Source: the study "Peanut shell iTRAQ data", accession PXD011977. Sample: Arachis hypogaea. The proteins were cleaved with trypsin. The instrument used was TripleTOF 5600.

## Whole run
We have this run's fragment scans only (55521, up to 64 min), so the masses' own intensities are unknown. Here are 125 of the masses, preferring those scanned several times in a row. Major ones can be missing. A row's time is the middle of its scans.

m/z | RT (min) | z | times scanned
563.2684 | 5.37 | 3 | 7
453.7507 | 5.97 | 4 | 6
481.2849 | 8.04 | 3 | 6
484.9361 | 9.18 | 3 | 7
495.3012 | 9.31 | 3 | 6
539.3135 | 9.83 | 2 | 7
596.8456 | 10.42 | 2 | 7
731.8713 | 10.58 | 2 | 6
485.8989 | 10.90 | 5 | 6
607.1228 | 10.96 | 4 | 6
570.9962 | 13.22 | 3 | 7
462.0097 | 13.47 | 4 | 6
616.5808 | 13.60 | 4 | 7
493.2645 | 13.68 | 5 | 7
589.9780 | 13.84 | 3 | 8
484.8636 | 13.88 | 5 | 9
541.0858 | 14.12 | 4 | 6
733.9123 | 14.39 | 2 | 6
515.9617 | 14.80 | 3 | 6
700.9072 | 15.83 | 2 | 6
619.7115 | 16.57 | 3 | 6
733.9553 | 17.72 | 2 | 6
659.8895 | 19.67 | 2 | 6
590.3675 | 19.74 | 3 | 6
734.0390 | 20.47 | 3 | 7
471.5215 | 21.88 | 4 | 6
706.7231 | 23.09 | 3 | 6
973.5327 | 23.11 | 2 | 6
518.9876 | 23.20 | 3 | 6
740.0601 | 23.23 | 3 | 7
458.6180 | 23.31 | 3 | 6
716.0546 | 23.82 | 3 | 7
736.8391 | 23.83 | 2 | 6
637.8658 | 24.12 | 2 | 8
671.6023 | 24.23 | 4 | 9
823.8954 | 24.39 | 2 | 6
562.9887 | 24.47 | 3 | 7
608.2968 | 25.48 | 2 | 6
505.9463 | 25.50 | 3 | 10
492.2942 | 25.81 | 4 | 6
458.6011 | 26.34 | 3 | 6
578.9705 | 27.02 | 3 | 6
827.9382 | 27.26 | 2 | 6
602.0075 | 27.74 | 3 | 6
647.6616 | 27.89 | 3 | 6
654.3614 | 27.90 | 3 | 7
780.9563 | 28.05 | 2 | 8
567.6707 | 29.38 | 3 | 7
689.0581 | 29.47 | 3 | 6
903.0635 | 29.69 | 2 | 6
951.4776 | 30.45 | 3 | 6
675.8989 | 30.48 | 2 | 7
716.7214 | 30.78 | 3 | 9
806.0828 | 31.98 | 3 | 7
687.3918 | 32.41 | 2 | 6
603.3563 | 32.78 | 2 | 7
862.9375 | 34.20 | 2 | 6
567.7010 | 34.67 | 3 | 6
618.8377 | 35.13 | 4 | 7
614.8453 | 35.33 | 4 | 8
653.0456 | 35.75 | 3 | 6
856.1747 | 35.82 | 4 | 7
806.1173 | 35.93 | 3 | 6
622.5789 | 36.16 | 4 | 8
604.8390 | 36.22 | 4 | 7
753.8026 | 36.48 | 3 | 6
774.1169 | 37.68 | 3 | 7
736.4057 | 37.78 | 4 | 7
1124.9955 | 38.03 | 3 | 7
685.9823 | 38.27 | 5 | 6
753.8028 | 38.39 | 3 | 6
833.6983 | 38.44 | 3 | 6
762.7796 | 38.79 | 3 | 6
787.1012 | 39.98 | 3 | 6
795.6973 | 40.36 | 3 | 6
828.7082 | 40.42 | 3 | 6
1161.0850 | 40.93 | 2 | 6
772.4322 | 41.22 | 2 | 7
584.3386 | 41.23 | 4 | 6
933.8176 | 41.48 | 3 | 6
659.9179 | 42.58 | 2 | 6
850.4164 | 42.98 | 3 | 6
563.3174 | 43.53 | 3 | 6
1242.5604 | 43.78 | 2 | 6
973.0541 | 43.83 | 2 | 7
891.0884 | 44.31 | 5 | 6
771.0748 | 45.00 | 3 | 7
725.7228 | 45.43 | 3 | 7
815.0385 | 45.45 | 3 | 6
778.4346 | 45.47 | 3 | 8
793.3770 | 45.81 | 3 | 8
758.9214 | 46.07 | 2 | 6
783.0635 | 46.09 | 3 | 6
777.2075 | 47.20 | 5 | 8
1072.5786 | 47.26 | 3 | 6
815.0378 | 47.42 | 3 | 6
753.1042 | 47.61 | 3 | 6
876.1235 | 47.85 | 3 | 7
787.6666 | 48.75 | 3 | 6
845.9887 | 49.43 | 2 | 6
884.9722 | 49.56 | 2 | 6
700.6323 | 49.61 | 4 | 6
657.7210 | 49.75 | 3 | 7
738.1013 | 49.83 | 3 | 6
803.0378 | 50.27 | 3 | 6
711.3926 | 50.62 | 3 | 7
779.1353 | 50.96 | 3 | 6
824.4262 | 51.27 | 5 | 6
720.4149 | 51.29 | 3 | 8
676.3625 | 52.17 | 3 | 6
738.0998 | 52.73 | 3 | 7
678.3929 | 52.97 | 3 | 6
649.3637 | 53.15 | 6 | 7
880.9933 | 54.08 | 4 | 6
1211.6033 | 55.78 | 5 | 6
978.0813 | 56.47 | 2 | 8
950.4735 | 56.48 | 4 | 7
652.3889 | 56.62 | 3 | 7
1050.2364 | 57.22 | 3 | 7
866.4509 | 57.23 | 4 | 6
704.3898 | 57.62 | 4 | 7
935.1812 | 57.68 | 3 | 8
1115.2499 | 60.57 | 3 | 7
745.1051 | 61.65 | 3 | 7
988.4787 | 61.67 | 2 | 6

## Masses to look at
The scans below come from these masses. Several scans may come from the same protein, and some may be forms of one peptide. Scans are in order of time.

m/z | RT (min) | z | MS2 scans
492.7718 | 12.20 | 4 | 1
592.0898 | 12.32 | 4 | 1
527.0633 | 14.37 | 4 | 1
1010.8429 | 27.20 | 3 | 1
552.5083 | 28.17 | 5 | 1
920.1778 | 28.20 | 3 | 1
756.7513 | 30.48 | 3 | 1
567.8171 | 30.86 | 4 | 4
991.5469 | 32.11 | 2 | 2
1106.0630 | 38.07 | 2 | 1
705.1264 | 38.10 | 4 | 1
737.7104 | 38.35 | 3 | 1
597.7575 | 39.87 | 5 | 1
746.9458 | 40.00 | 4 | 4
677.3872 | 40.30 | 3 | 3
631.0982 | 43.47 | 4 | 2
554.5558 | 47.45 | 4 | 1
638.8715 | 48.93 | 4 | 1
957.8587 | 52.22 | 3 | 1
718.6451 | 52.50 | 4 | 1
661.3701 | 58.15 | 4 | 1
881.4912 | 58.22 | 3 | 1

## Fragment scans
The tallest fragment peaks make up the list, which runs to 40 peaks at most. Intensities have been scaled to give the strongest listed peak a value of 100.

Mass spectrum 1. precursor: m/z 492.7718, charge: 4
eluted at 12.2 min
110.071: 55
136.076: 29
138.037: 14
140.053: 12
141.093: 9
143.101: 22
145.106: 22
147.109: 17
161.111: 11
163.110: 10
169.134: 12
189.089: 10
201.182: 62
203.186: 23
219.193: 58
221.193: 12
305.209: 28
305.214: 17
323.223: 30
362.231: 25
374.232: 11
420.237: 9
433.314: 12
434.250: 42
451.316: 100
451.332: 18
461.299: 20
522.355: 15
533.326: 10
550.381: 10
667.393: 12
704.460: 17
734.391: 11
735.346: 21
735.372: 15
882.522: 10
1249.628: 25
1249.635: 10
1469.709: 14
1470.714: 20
Peak annotations: y1 +K[+304.2054] 451.316, y2 +V 550.381, y4 +GP 704.460, b1 +[+304.2054]-E 434.250, b2 +V 533.326, b4 +SN 734.391, cleaved tag 305.209
Peptide call: [+304.2054]-EVSNMGDQVGPVK[+304.2054]
Reliability: near certain, 99%
Alternatives: none in contention

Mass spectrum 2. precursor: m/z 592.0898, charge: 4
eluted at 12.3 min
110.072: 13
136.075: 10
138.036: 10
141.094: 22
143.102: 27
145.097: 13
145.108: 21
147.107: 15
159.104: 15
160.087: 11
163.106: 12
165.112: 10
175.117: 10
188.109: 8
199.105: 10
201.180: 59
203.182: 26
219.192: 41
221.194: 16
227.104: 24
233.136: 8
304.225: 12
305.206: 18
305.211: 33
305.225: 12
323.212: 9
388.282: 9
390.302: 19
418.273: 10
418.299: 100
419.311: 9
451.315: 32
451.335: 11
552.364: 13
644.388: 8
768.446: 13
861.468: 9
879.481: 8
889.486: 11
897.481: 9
Peak annotations: y1 +K[+304.2054] 451.315, y2 +T 552.364, y4 +ES 768.446, y5 +E 897.481, y10^2 861.468, b1 +[+304.2054]-L 418.299, b3 +PE 644.388, b6 +SGT 889.486, y5-H2O 879.481, a1 390.302, cleaved tag 305.211
Peptide call: [+304.2054]-LPESGTFK[+304.2054]EESTK[+304.2054]
Reliability: near certain, 99%
Alternatives: none in contention

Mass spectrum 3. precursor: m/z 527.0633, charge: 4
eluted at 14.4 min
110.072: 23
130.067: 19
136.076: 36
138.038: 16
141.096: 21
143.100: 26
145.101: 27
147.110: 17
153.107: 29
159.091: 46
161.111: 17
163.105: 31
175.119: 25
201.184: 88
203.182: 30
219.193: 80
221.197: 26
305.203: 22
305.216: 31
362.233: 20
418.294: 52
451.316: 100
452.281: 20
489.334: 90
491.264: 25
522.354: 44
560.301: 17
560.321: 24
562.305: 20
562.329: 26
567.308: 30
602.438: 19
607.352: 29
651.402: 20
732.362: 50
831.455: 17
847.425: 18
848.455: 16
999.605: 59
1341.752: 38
Peak annotations: y1 +K[+304.2054] 451.316, y2 +A 522.354, y3 +E 651.402, b1 +[+304.2054]-F 452.281, b2 +N[+0.9840] 567.308, b3 +K[+304.2054] 999.605, b5^2 +VD 607.352, b6 +Q 1341.752
Peptide call: [+304.2054]-FN[+0.9840]K[+304.2054]VDQLEAK[+304.2054]
Reliability: near certain, 99%
Alternatives: none in contention

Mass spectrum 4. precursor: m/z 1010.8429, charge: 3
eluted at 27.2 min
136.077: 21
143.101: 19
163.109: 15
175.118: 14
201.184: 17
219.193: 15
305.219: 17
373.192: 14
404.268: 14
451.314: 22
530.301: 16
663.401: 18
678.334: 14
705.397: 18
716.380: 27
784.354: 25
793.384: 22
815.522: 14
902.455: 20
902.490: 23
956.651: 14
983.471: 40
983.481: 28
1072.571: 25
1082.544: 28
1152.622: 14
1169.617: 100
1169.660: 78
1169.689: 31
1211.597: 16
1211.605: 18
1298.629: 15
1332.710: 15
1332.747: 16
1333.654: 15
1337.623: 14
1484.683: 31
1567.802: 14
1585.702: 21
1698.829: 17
Peak annotations: y1 +R 175.118, y4 +NQL 530.301, y6 +GE 716.380, y8 +SV 902.455, y10 +GL 1072.571, y11 +P 1169.617, y12 +Y 1332.710, b3 +[+304.2054]-RED 705.397, b5 +YD 983.471, b6 +V 1082.544, b7 +E 1211.597, b8 +S 1298.629, b9^2 +G 678.334, b10 +E 1484.683, b11 +T 1585.702, b12 +L 1698.829, y11-NH3 1152.622, b9-H2O 1337.623, b11-H2O^2 784.354, Y immonium 136.077
Peptide call: [+304.2054]-REDYDVESGETLYPGLSVGENQLR
Reliability: near certain, 99%
Alternatives: none in contention

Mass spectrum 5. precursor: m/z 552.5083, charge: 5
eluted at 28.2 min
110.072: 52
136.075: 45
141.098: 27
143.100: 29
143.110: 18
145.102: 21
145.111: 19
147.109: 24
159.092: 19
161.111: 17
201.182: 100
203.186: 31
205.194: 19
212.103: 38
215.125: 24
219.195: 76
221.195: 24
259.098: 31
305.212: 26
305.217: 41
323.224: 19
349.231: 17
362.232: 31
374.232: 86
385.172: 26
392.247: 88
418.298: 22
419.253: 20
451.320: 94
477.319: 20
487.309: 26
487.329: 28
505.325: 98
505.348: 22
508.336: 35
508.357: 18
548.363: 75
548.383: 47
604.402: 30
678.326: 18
Peak annotations: y1 +K[+304.2054] 451.320, y2 +P 548.363, b1 +[+304.2054]-S 392.247, b2 +L 505.325, b3 +V 604.402, H immonium 110.072, cleaved tag 305.212
Peptide call: [+304.2054]-SLVQEALNNHQFSVPNQPK[+304.2054]
Reliability: very likely, 90%
Alternatives: none in contention

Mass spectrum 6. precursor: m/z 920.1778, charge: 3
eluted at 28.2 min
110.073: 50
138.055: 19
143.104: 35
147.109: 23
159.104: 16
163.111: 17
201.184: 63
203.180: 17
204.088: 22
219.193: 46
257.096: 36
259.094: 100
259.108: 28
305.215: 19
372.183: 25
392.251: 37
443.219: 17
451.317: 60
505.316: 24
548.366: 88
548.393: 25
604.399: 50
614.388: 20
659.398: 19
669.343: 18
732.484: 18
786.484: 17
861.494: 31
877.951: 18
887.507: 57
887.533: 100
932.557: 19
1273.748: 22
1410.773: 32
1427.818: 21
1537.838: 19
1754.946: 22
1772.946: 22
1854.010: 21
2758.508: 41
Same neutral mass as scan 5, at another charge and at about the same time. Recurring here: scan 5's b1, b3, y1 and y2.
Peak annotations: y1 +K[+304.2054] 451.317, y2 +P 548.366, y5 +PNQ 887.533, b1 +[+304.2054]-S 392.251, b3 +LV 604.399, b5 +QE 861.494, b6 +A 932.557, b10 1410.773, b13 +QFS 1772.946, y3-NH3 659.398, b13-H2O 1754.946, b13-H2O^2 877.951, b14-H2O 1854.010, precursor 2758.508, H immonium 110.073, cleaved tag 305.215
Peptide call: [+304.2054]-SLVQEALNNHQFSVPNQPK[+304.2054]
Reliability: very likely, 90%
Alternatives: none in contention

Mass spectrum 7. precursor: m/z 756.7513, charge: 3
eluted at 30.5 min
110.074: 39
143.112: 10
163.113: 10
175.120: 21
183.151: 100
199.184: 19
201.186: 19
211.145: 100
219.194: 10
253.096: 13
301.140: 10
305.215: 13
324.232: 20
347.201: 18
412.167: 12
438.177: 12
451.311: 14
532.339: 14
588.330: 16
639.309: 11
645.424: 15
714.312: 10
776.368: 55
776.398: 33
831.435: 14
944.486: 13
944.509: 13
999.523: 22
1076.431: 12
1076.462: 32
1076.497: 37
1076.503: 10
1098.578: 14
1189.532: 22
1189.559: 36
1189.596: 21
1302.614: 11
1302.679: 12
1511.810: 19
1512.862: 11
Peak annotations: y1 +R 175.120, y4 +HLY 588.330, y8 944.509, b6 999.523, H immonium 110.074, cleaved tag 305.215
Peptide call: [+304.2054]-HTNVENVLILAGDHLYR
Reliability: very likely, 90%
Alternatives: none in contention

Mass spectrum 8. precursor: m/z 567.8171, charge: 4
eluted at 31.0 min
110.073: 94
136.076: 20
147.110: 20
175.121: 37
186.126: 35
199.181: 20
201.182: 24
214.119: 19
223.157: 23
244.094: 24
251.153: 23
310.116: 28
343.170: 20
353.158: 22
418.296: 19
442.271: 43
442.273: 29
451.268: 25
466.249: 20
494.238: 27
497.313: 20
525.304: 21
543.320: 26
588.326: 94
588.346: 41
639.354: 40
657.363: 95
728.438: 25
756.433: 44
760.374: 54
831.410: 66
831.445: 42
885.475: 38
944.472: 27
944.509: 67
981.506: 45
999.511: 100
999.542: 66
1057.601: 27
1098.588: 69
Same neutral mass as scan 7, at another charge. Recurring here: scan 7's b6, y1 and y4.
Peak annotations: y1 +R 175.121, y3 +LY 451.268, y4 +H 588.326, y6 +GD 760.374, y7 +A 831.410, b1 +[+304.2054]-H 442.271, b2 +T 543.320, b3 +N 657.363, b4 +V 756.433, b5 +E 885.475, b6 +N 999.511, b7 +V 1098.588, b2-H2O 525.304, b3-H2O 639.354, b6-H2O 981.506, a4 728.438, internal-NV-CO 186.126, internal-NV 214.119, internal-HL-CO 223.157, internal-EN 244.094, internal-HL 251.153, internal-GDH 310.116, H immonium 110.073, Y immonium 136.076
Peptide call: [+304.2054]-HTNVENVLILAGDHLYR
Reliability: near certain, 99%
Alternatives: none in contention

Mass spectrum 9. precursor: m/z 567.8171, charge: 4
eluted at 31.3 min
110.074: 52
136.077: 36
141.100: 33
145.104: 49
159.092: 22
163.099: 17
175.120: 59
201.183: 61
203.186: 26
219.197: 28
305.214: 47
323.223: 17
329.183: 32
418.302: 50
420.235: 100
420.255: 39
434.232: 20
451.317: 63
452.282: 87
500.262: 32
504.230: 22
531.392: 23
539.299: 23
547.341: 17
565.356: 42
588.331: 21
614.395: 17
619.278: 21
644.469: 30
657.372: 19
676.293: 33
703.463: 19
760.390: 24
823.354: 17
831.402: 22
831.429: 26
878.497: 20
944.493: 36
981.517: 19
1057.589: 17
Same precursor as scan 8 and at about the same time. Shared peaks include that scan's b3, y1, y4 and y7.
Peak annotations: y1 +R 175.120, y4 +HLY 588.331, y7 +AGD 831.402, y8 +L 944.493, y9 +I 1057.589, b3 +[+304.2054]-HTN 657.372, b3^2 329.183, b6^2 +VEN 500.262, y3-NH3 434.232, b6-H2O 981.517, H immonium 110.074, Y immonium 136.077, cleaved tag 305.214
Peptide call: [+304.2054]-HTNVENVLILAGDHLYR
Reliability: very likely, 90%
Alternatives: none in contention

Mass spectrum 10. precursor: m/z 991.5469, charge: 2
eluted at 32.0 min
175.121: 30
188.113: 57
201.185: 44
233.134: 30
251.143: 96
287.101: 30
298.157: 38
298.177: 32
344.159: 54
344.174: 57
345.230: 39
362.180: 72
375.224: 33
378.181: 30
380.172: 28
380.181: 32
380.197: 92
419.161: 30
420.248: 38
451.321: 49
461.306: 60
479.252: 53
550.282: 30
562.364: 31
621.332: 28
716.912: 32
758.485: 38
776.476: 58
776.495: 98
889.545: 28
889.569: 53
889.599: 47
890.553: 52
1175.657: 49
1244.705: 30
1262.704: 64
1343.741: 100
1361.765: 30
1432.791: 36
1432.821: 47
Peak annotations: no ion series assigned
Peptide call: not identified

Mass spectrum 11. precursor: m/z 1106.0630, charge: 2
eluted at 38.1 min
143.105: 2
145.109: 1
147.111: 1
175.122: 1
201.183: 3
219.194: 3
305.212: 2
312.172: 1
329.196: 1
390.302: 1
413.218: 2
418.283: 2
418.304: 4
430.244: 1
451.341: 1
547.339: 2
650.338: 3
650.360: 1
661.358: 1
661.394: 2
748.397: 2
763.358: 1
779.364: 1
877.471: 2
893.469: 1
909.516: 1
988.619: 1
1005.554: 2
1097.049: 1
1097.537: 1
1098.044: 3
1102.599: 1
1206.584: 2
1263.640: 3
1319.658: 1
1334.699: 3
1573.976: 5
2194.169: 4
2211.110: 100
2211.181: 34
Peak annotations: y1 +R 175.122, y3 +GP 329.196, y4 +T 430.244, y6 +GY 650.338, y7 +E 779.364, y9 +IL 1005.554, y11 +EE 1263.640, y12 +A 1334.699, b1 +[+304.2054]-L 418.304, b2 +E 547.339, b3 +N 661.394, b5 +SE 877.471, b8 +AEE 1206.584, b9 +I 1319.658, y3-NH3 312.172, y4-NH3 413.218, a1 390.302, precursor-H2O^2 1097.049, precursor-NH3^2 1097.537, precursor-NH3^2 M+1 1098.044
Peptide call: [+304.2054]-LENSEAEEILEGYTGPR
Reliability: near certain, 99%
Alternatives: none in contention

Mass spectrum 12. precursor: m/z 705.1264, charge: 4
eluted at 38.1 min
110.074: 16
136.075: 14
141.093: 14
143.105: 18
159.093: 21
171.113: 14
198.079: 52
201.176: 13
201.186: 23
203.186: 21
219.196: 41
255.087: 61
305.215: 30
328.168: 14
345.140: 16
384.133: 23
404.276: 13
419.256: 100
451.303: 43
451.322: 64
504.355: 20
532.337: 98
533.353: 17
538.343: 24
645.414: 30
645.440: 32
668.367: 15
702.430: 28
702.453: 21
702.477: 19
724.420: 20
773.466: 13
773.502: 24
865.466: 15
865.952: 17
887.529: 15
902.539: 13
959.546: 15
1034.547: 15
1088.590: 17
Peak annotations: y1 +K[+304.2054] 451.322, y2 +S 538.343, y3 +W 724.420, y5 +FY 1034.547, y11^2 865.466, b1 +[+304.2054]-N 419.256, b2 +L 532.337, b3 +L 645.414, b4 +G 702.453, b6 +AE 902.539, b7 +G 959.546, b8 +E 1088.590, internal-LG 171.113, H immonium 110.074, Y immonium 136.075, W immonium 159.093, cleaved tag 305.215
Peptide call: [+304.2054]-NLLGAEGEPTFVNHFYWSK[+304.2054]
Reliability: near certain, 99%
Alternatives: none in contention

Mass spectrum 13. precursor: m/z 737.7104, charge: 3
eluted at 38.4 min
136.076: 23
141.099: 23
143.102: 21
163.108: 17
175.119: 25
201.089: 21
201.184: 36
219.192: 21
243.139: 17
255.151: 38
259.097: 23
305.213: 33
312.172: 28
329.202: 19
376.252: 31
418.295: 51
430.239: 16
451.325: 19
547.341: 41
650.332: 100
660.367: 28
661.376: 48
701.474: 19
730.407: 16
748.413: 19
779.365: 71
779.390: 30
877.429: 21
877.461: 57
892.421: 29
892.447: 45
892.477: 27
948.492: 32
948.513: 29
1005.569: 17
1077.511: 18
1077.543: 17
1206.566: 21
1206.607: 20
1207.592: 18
The same neutral mass as scan 11, at another charge and at about the same time. Shared peaks include scan 11's b1, b2, b5, b8, y1, y4, y6 and y7.
Peak annotations: y1 +R 175.119, y4 +TGP 430.239, y6 +GY 650.332, y7 +E 779.365, y8 +L 892.447, b1 +[+304.2054]-L 418.295, b2 +E 547.341, b3 +N 661.376, b4 +S 748.413, b5 +E 877.461, b6 +A 948.492, b7 +E 1077.543, b8 +E 1206.566, y3-NH3 312.172, b4-H2O 730.407, Y immonium 136.076, cleaved tag 305.213
Peptide call: [+304.2054]-LENSEAEEILEGYTGPR
Reliability: near certain, 99%
Alternatives: none in contention

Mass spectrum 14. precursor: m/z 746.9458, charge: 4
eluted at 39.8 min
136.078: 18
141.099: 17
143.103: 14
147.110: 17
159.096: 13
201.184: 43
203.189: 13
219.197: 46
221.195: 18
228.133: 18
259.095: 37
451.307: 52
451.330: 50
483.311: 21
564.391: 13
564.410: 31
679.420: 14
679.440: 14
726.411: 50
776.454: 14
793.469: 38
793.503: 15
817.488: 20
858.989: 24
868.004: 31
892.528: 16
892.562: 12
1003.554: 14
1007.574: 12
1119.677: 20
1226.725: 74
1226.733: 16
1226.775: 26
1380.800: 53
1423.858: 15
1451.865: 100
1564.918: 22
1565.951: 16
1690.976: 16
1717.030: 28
Peak annotations: y2 +LK[+304.2054] 564.410, y3 +D 679.420, y4 +N 793.469, y5 +V 892.528, y7 +VQ 1119.677, b3^2 +[+304.2054]-K[+304.2054]LD 483.311, b5 +FN 1226.733, b7 +PG 1380.800, b8 +A 1451.865, b8^2 726.411, b9 +I 1564.918, y4-NH3 776.454, y6-NH3 1003.554, b10-H2O^2 817.488, b11-H2O^2 868.004
Peptide call: [+304.2054]-K[+304.2054]LDFNPGAISTIVQVNDLK[+304.2054]
Reliability: near certain, 99%
Alternatives: none in contention

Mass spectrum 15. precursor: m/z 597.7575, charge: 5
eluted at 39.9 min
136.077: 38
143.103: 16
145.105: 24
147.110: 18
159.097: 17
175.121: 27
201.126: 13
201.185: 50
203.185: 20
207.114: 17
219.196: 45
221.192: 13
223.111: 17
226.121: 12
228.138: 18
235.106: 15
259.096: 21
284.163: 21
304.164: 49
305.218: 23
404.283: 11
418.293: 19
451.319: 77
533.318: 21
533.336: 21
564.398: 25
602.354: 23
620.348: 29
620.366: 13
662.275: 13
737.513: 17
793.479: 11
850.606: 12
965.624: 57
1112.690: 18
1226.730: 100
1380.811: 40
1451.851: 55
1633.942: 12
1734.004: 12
The same neutral mass as scan 14, in a different charge state and at about the same time. Shared peaks include that scan's b5, b7, b8, y2 and y4.
Peak annotations: y1 +K[+304.2054] 451.319, y2 +L 564.398, y4 +ND 793.479, b1 +[+304.2054]-K[+304.2054] 737.513, b2 +L 850.606, b3 +D 965.624, b4 +F 1112.690, b5 +N 1226.730, b7 +PG 1380.811, b8 +A 1451.851, b10-H2O 1633.942, internal-PGA 226.121
Peptide call: [+304.2054]-K[+304.2054]LDFNPGAISTIVQVNDLK[+304.2054]
Reliability: near certain, 99%
Alternatives: none in contention

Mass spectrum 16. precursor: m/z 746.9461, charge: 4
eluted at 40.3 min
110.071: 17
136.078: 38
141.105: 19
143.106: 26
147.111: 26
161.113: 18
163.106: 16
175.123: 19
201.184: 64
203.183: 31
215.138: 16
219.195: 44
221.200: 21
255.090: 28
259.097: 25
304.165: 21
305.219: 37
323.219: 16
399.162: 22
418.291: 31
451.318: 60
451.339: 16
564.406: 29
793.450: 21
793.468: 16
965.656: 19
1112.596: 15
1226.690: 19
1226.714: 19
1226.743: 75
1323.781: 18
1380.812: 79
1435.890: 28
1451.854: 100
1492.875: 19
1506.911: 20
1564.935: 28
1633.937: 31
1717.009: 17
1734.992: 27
Same precursor as scan 14 and at about the same time. The peaks in common include that scan's b5, b7, b8, b9, y2 and y4.
Peak annotations: y1 +K[+304.2054] 451.318, y2 +L 564.406, y4 +ND 793.468, b5 1226.743, b6 +P 1323.781, b7 +G 1380.812, b8 +A 1451.854, b9 +I 1564.935, b10-H2O 1633.937, b11-H2O 1734.992, precursor^2 1492.875
Peptide call: [+304.2054]-K[+304.2054]LDFNPGAISTIVQVNDLK[+304.2054]
Reliability: very likely, 90%
Alternatives: none in contention

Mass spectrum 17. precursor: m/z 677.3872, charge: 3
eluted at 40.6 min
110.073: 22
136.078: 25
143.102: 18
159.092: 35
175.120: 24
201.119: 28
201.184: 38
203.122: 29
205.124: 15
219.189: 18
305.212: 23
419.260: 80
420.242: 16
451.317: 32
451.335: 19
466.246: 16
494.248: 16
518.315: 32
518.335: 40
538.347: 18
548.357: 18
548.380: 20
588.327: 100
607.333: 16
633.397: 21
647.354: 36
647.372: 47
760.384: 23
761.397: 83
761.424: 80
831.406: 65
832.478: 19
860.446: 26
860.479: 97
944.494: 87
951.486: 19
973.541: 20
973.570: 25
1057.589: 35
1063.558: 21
Compared with scan 7, the neutral mass is about 238.09 Da lighter. Shared peaks include scan 7's y1, y4 and y8.
Peak annotations: y1 +R 175.120, y4 +HLY 588.327, y6 +GD 760.384, y7 +A 831.406, y8 +L 944.494, y9 +I 1057.589, b1 +[+304.2054]-N 419.260, b2 +V 518.315, b3 +E 647.372, b4 +N 761.397, b5 +V 860.479, b6 +L 973.570, H immonium 110.073, Y immonium 136.078, cleaved tag 305.212
Peptide call: [+304.2054]-NVENVLILAGDHLYR
Reliability: near certain, 99%
Alternatives: none in contention

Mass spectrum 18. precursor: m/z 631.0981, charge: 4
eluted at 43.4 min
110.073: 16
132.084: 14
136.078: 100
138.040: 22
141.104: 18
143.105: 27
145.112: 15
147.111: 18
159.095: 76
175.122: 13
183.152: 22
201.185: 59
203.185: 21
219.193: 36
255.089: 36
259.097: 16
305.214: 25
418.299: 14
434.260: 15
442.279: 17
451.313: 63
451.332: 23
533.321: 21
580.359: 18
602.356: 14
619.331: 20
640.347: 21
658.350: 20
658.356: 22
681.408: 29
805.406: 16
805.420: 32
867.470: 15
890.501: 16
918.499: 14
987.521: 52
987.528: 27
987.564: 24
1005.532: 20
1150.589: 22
Peak annotations: y1 +K[+304.2054] 451.313, y2 +E 580.359, y3 +T 681.408, b1 +[+304.2054]-H 442.279, b3 +SE 658.350, b4 +F 805.420, b5 +I 918.499, b6 +S 1005.532, b3-H2O 640.347, b6-H2O 987.521, b7-H2O 1150.589, a5 890.501, H immonium 110.073, Y immonium 136.078, W immonium 159.095, cleaved tag 305.214
Peptide call: [+304.2054]-HSEFISYPIYLWTEK[+304.2054]
Reliability: near certain, 99%
Alternatives: none in contention

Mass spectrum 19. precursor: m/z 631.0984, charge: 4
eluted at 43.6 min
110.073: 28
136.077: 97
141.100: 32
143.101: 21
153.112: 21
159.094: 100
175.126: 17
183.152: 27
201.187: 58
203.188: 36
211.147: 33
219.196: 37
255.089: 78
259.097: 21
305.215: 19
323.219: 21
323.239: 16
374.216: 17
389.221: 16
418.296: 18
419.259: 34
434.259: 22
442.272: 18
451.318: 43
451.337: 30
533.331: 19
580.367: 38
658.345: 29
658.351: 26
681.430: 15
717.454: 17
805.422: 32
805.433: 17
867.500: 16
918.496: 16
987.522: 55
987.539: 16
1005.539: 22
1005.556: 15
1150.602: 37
Same precursor as scan 18 and at about the same time. Shared peaks include that scan's b1, b3, b4, b5, b6, y1 and y2.
Peak annotations: y1 +K[+304.2054] 451.318, y2 +E 580.367, y4 +WT 867.500, b1 +[+304.2054]-H 442.272, b3 +SE 658.345, b4 +F 805.422, b5 +I 918.496, b6 +S 1005.539, b6-H2O 987.522, b7-H2O 1150.602, internal-PI 211.147, H immonium 110.073, Y immonium 136.077, W immonium 159.094, cleaved tag 305.215
Peptide call: [+304.2054]-HSEFISYPIYLWTEK[+304.2054]
Reliability: near certain, 99%
Alternatives: none in contention

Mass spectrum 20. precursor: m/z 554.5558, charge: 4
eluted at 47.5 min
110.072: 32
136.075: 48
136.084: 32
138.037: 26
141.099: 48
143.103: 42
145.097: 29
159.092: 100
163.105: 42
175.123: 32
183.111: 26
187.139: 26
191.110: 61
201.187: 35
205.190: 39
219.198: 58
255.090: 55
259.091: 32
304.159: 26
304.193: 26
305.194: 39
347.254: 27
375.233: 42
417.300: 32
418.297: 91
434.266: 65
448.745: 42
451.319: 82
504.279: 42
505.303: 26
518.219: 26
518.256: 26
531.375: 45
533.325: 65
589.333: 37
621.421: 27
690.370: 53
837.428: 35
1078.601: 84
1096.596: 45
Peak annotations: y3 +SIR 375.233, y4 +E 504.279, y6 +FW 837.428, b2 +[+304.2054]-EV 533.325, b5^2 +PHE 448.745, b7 +IS 1096.596, H immonium 110.072, W immonium 159.092
Peptide call: [+304.2054]-EVPHEISIPAFWESIR isolated at M+1
Reliability: very likely, 90%
Alternatives: none in contention

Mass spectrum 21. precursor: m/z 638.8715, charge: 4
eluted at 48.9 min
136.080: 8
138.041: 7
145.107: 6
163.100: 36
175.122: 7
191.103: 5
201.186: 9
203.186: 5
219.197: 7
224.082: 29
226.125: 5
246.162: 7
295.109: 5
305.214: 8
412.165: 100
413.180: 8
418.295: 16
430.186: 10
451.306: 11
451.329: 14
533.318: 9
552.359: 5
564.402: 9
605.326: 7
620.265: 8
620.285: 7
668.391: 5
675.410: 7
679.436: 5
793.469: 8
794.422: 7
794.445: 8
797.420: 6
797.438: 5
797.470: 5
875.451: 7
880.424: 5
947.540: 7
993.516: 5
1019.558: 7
Against scan 15, the neutral mass is about 432.29 Da lighter. Shared peaks include that scan's y2 and y4. Moved by the same mass: that scan's b3 to 533.318 (b2 here), b5 to 794.445 (b4 here), b8 to 1019.558 (b7 here).
Peak annotations: y2 +LK[+304.2054] 564.402, y3 +D 679.436, y4 +N 793.469, b1 +[+304.2054]-L 418.295, b2 +D 533.318, b4 +FN 794.445, b7 +PGA 1019.558, cleaved tag 305.214
Peptide call: [+304.2054]-LDFNPGAISTIVQVNDLK[+304.2054]
Reliability: very likely, 90%
Alternatives: none in contention

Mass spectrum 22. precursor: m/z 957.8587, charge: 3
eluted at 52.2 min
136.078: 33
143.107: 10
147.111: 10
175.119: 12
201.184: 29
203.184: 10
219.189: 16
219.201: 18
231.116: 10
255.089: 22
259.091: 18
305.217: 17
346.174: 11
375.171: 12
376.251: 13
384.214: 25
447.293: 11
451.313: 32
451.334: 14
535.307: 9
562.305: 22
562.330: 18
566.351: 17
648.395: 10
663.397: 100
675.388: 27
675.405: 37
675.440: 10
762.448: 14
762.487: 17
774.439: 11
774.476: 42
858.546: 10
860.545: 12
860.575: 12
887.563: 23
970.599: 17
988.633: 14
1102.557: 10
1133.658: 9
Peak annotations: y1 +K[+304.2054] 451.313, y2 +D 566.351, y3 +P 663.397, y4 +V 762.487, b1 +[+304.2054]-A 376.251, b2 +A 447.293, b3 +D 562.305, b4 +L 675.405, b5 +V 774.476, b6 +I 887.563, y5-NH3 858.546, b7-H2O 970.599, b8-H2O 1133.658, Y immonium 136.078, cleaved tag 305.217
Peptide call: [+304.2054]-AADLVITYLNSSSENNIVPDK[+304.2054]
Reliability: very likely, 90%
Alternatives: none in contention

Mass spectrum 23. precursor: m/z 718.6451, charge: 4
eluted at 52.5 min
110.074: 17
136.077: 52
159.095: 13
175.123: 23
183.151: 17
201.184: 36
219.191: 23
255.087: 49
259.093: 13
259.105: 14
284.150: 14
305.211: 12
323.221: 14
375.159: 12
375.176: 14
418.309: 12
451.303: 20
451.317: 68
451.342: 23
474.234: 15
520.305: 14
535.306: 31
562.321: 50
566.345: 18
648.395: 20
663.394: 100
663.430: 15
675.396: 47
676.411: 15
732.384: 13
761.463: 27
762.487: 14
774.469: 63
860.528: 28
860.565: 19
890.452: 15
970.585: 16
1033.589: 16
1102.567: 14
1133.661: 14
The same neutral mass as scan 22, at another charge and at about the same time. Recurring here: that scan's b4, b5, y1, y2 and y3.
Peak annotations: y1 +K[+304.2054] 451.317, y2 +D 566.345, y3 +P 663.394, b3 +[+304.2054]-AAD 562.321, b4 +L 675.396, b5 +V 774.469, b7-H2O 970.585, b8-H2O 1133.661, Y immonium 136.077, cleaved tag 305.211
Peptide call: [+304.2054]-AADLVITYLNSSSENNIVPDK[+304.2054]
Reliability: very likely, 90%
Alternatives: none in contention

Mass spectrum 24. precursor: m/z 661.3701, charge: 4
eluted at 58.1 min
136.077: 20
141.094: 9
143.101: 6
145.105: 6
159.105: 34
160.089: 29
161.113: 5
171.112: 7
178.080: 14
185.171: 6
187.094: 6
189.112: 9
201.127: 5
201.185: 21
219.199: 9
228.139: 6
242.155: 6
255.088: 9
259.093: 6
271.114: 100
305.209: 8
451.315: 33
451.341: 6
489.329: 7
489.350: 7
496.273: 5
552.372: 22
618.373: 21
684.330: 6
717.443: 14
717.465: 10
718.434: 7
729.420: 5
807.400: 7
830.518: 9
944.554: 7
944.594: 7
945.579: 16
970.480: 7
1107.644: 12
Peak annotations: y1 +K[+304.2054] 451.315, y2 +T 552.372, b2 +[+304.2054]-AL 489.329, b3 +E 618.373, b4 +V 717.443, b5 +L 830.518, b6 +N 944.554, b7 +Y 1107.644, Y immonium 136.077, cleaved tag 305.209
Peptide call: [+304.2054]-ALEVLNYLGALDDDGNLTK[+304.2054]
Reliability: very likely, 90%
Alternatives: none in contention

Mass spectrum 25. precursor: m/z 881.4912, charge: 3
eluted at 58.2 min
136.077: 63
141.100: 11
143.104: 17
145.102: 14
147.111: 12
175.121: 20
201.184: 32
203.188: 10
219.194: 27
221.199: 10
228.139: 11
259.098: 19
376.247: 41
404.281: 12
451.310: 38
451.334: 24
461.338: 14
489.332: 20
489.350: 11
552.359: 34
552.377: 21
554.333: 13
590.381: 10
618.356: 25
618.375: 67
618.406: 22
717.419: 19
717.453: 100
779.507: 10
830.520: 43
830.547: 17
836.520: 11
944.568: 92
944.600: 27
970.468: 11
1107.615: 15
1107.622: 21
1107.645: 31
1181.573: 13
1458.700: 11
Same neutral mass as scan 24, in a different charge state and at about the same time. Shared peaks include that scan's b2, b3, b4, b5, b6, b7, y1 and y2.
Peak annotations: y1 +K[+304.2054] 451.310, y2 +T 552.359, y4 +NL 779.507, y5 +G 836.520, y8 +DDD 1181.573, b1 +[+304.2054]-A 376.247, b2 +L 489.332, b3 +E 618.375, b4 +V 717.453, b5 +L 830.520, b6 +N 944.568, b7 +Y 1107.645, a2 461.338, a3 590.381, Y immonium 136.077
Peptide call: [+304.2054]-ALEVLNYLGALDDDGNLTK[+304.2054]
Reliability: near certain, 99%
Alternatives: none in contention

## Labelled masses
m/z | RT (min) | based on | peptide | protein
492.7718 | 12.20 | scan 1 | [+304.2054]-EVSNMGDQVGPVK[+304.2054] | RNA helicase (A0A444YA51)
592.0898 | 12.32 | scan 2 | [+304.2054]-LPESGTFK[+304.2054]EESTK[+304.2054] | Patellin-3 (A0A445DT01)
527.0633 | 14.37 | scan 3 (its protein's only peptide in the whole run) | [+304.2054]-FN[+0.9840]K[+304.2054]VDQLEAK[+304.2054] | UTP-monosaccharide-1-phosphate uridylyltransferase (A0A445BST8) (rests on one peptide)
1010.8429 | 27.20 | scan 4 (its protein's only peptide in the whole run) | [+304.2054]-REDYDVESGETLYPGLSVGENQLR | BI1-like protein (A0A445AX66) (rests on one peptide)
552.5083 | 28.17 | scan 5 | [+304.2054]-SLVQEALNNHQFSVPNQPK[+304.2054] | Patellin-3 (A0A445DT01)
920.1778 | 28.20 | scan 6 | [+304.2054]-SLVQEALNNHQFSVPNQPK[+304.2054] | Patellin-3 (A0A445DT01)
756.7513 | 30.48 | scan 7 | [+304.2054]-HTNVENVLILAGDHLYR | Glucose-1-phosphate adenylyltransferase (A0A445E3G2)
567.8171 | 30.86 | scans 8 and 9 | [+304.2054]-HTNVENVLILAGDHLYR | Glucose-1-phosphate adenylyltransferase (A0A445E3G2)
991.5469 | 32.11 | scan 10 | unassigned | -
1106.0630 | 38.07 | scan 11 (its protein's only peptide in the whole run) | [+304.2054]-LENSEAEEILEGYTGPR | AAA+ ATPase domain-containing protein (A0A444ZZQ0) (rests on one peptide)
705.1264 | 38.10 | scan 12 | [+304.2054]-NLLGAEGEPTFVNHFYWSK[+304.2054] | Protoporphyrinogen oxidase (A0A444YSV7)
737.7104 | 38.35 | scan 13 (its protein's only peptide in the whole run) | [+304.2054]-LENSEAEEILEGYTGPR | AAA+ ATPase domain-containing protein (A0A444ZZQ0) (rests on one peptide)
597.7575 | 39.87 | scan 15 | [+304.2054]-K[+304.2054]LDFNPGAISTIVQVNDLK[+304.2054] | Patellin-3 (A0A445DT01)
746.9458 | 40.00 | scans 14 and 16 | [+304.2054]-K[+304.2054]LDFNPGAISTIVQVNDLK[+304.2054] | Patellin-3 (A0A445DT01)
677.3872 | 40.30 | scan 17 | [+304.2054]-NVENVLILAGDHLYR | Glucose-1-phosphate adenylyltransferase (A0A445E3G2)
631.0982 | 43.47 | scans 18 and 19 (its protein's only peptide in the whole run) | [+304.2054]-HSEFISYPIYLWTEK[+304.2054] | Heat shock protein (A0A6B9VEY1) (rests on one peptide)
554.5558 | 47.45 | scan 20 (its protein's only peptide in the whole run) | [+304.2054]-EVPHEISIPAFWESIR isolated at M+1 | Uncharacterized protein (A0A444ZX98) (rests on one peptide)
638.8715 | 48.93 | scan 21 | [+304.2054]-LDFNPGAISTIVQVNDLK[+304.2054] | Patellin-3 (A0A445DT01)
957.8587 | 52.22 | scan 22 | [+304.2054]-AADLVITYLNSSSENNIVPDK[+304.2054] | Protoporphyrinogen oxidase (A0A444YSV7)
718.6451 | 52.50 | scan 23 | [+304.2054]-AADLVITYLNSSSENNIVPDK[+304.2054] | Protoporphyrinogen oxidase (A0A444YSV7)
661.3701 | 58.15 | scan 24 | [+304.2054]-ALEVLNYLGALDDDGNLTK[+304.2054] | RNA helicase (A0A444YA51)
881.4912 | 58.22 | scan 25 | [+304.2054]-ALEVLNYLGALDDDGNLTK[+304.2054] | RNA helicase (A0A444YA51)

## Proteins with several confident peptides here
- Scans 1, 24 and 25: 2 peptides of RNA helicase (Ahy_B07g086463, A0A444YA51). These scans cover residues 298-310 and 466-484 of its 775 residues.
- Scans 2, 5, 6, 14, 15, 16 and 21: 4 peptides of Patellin-3 (Ahy_A03g012295, A0A445DT01). These scans cover residues 40-52, 69-87 and 310-328 of its 532 residues.
- Scans 7, 8, 9 and 17: 2 peptides of Glucose-1-phosphate adenylyltransferase (Ahy_A03g016516, A0A445E3G2). These scans cover residues 199-215 of its 515 residues.
- Scans 12, 22 and 23: 2 peptides of Protoporphyrinogen oxidase (Ahy_B06g084835, A0A444YSV7). These scans cover residues 433-451 and 499-519 of its 519 residues.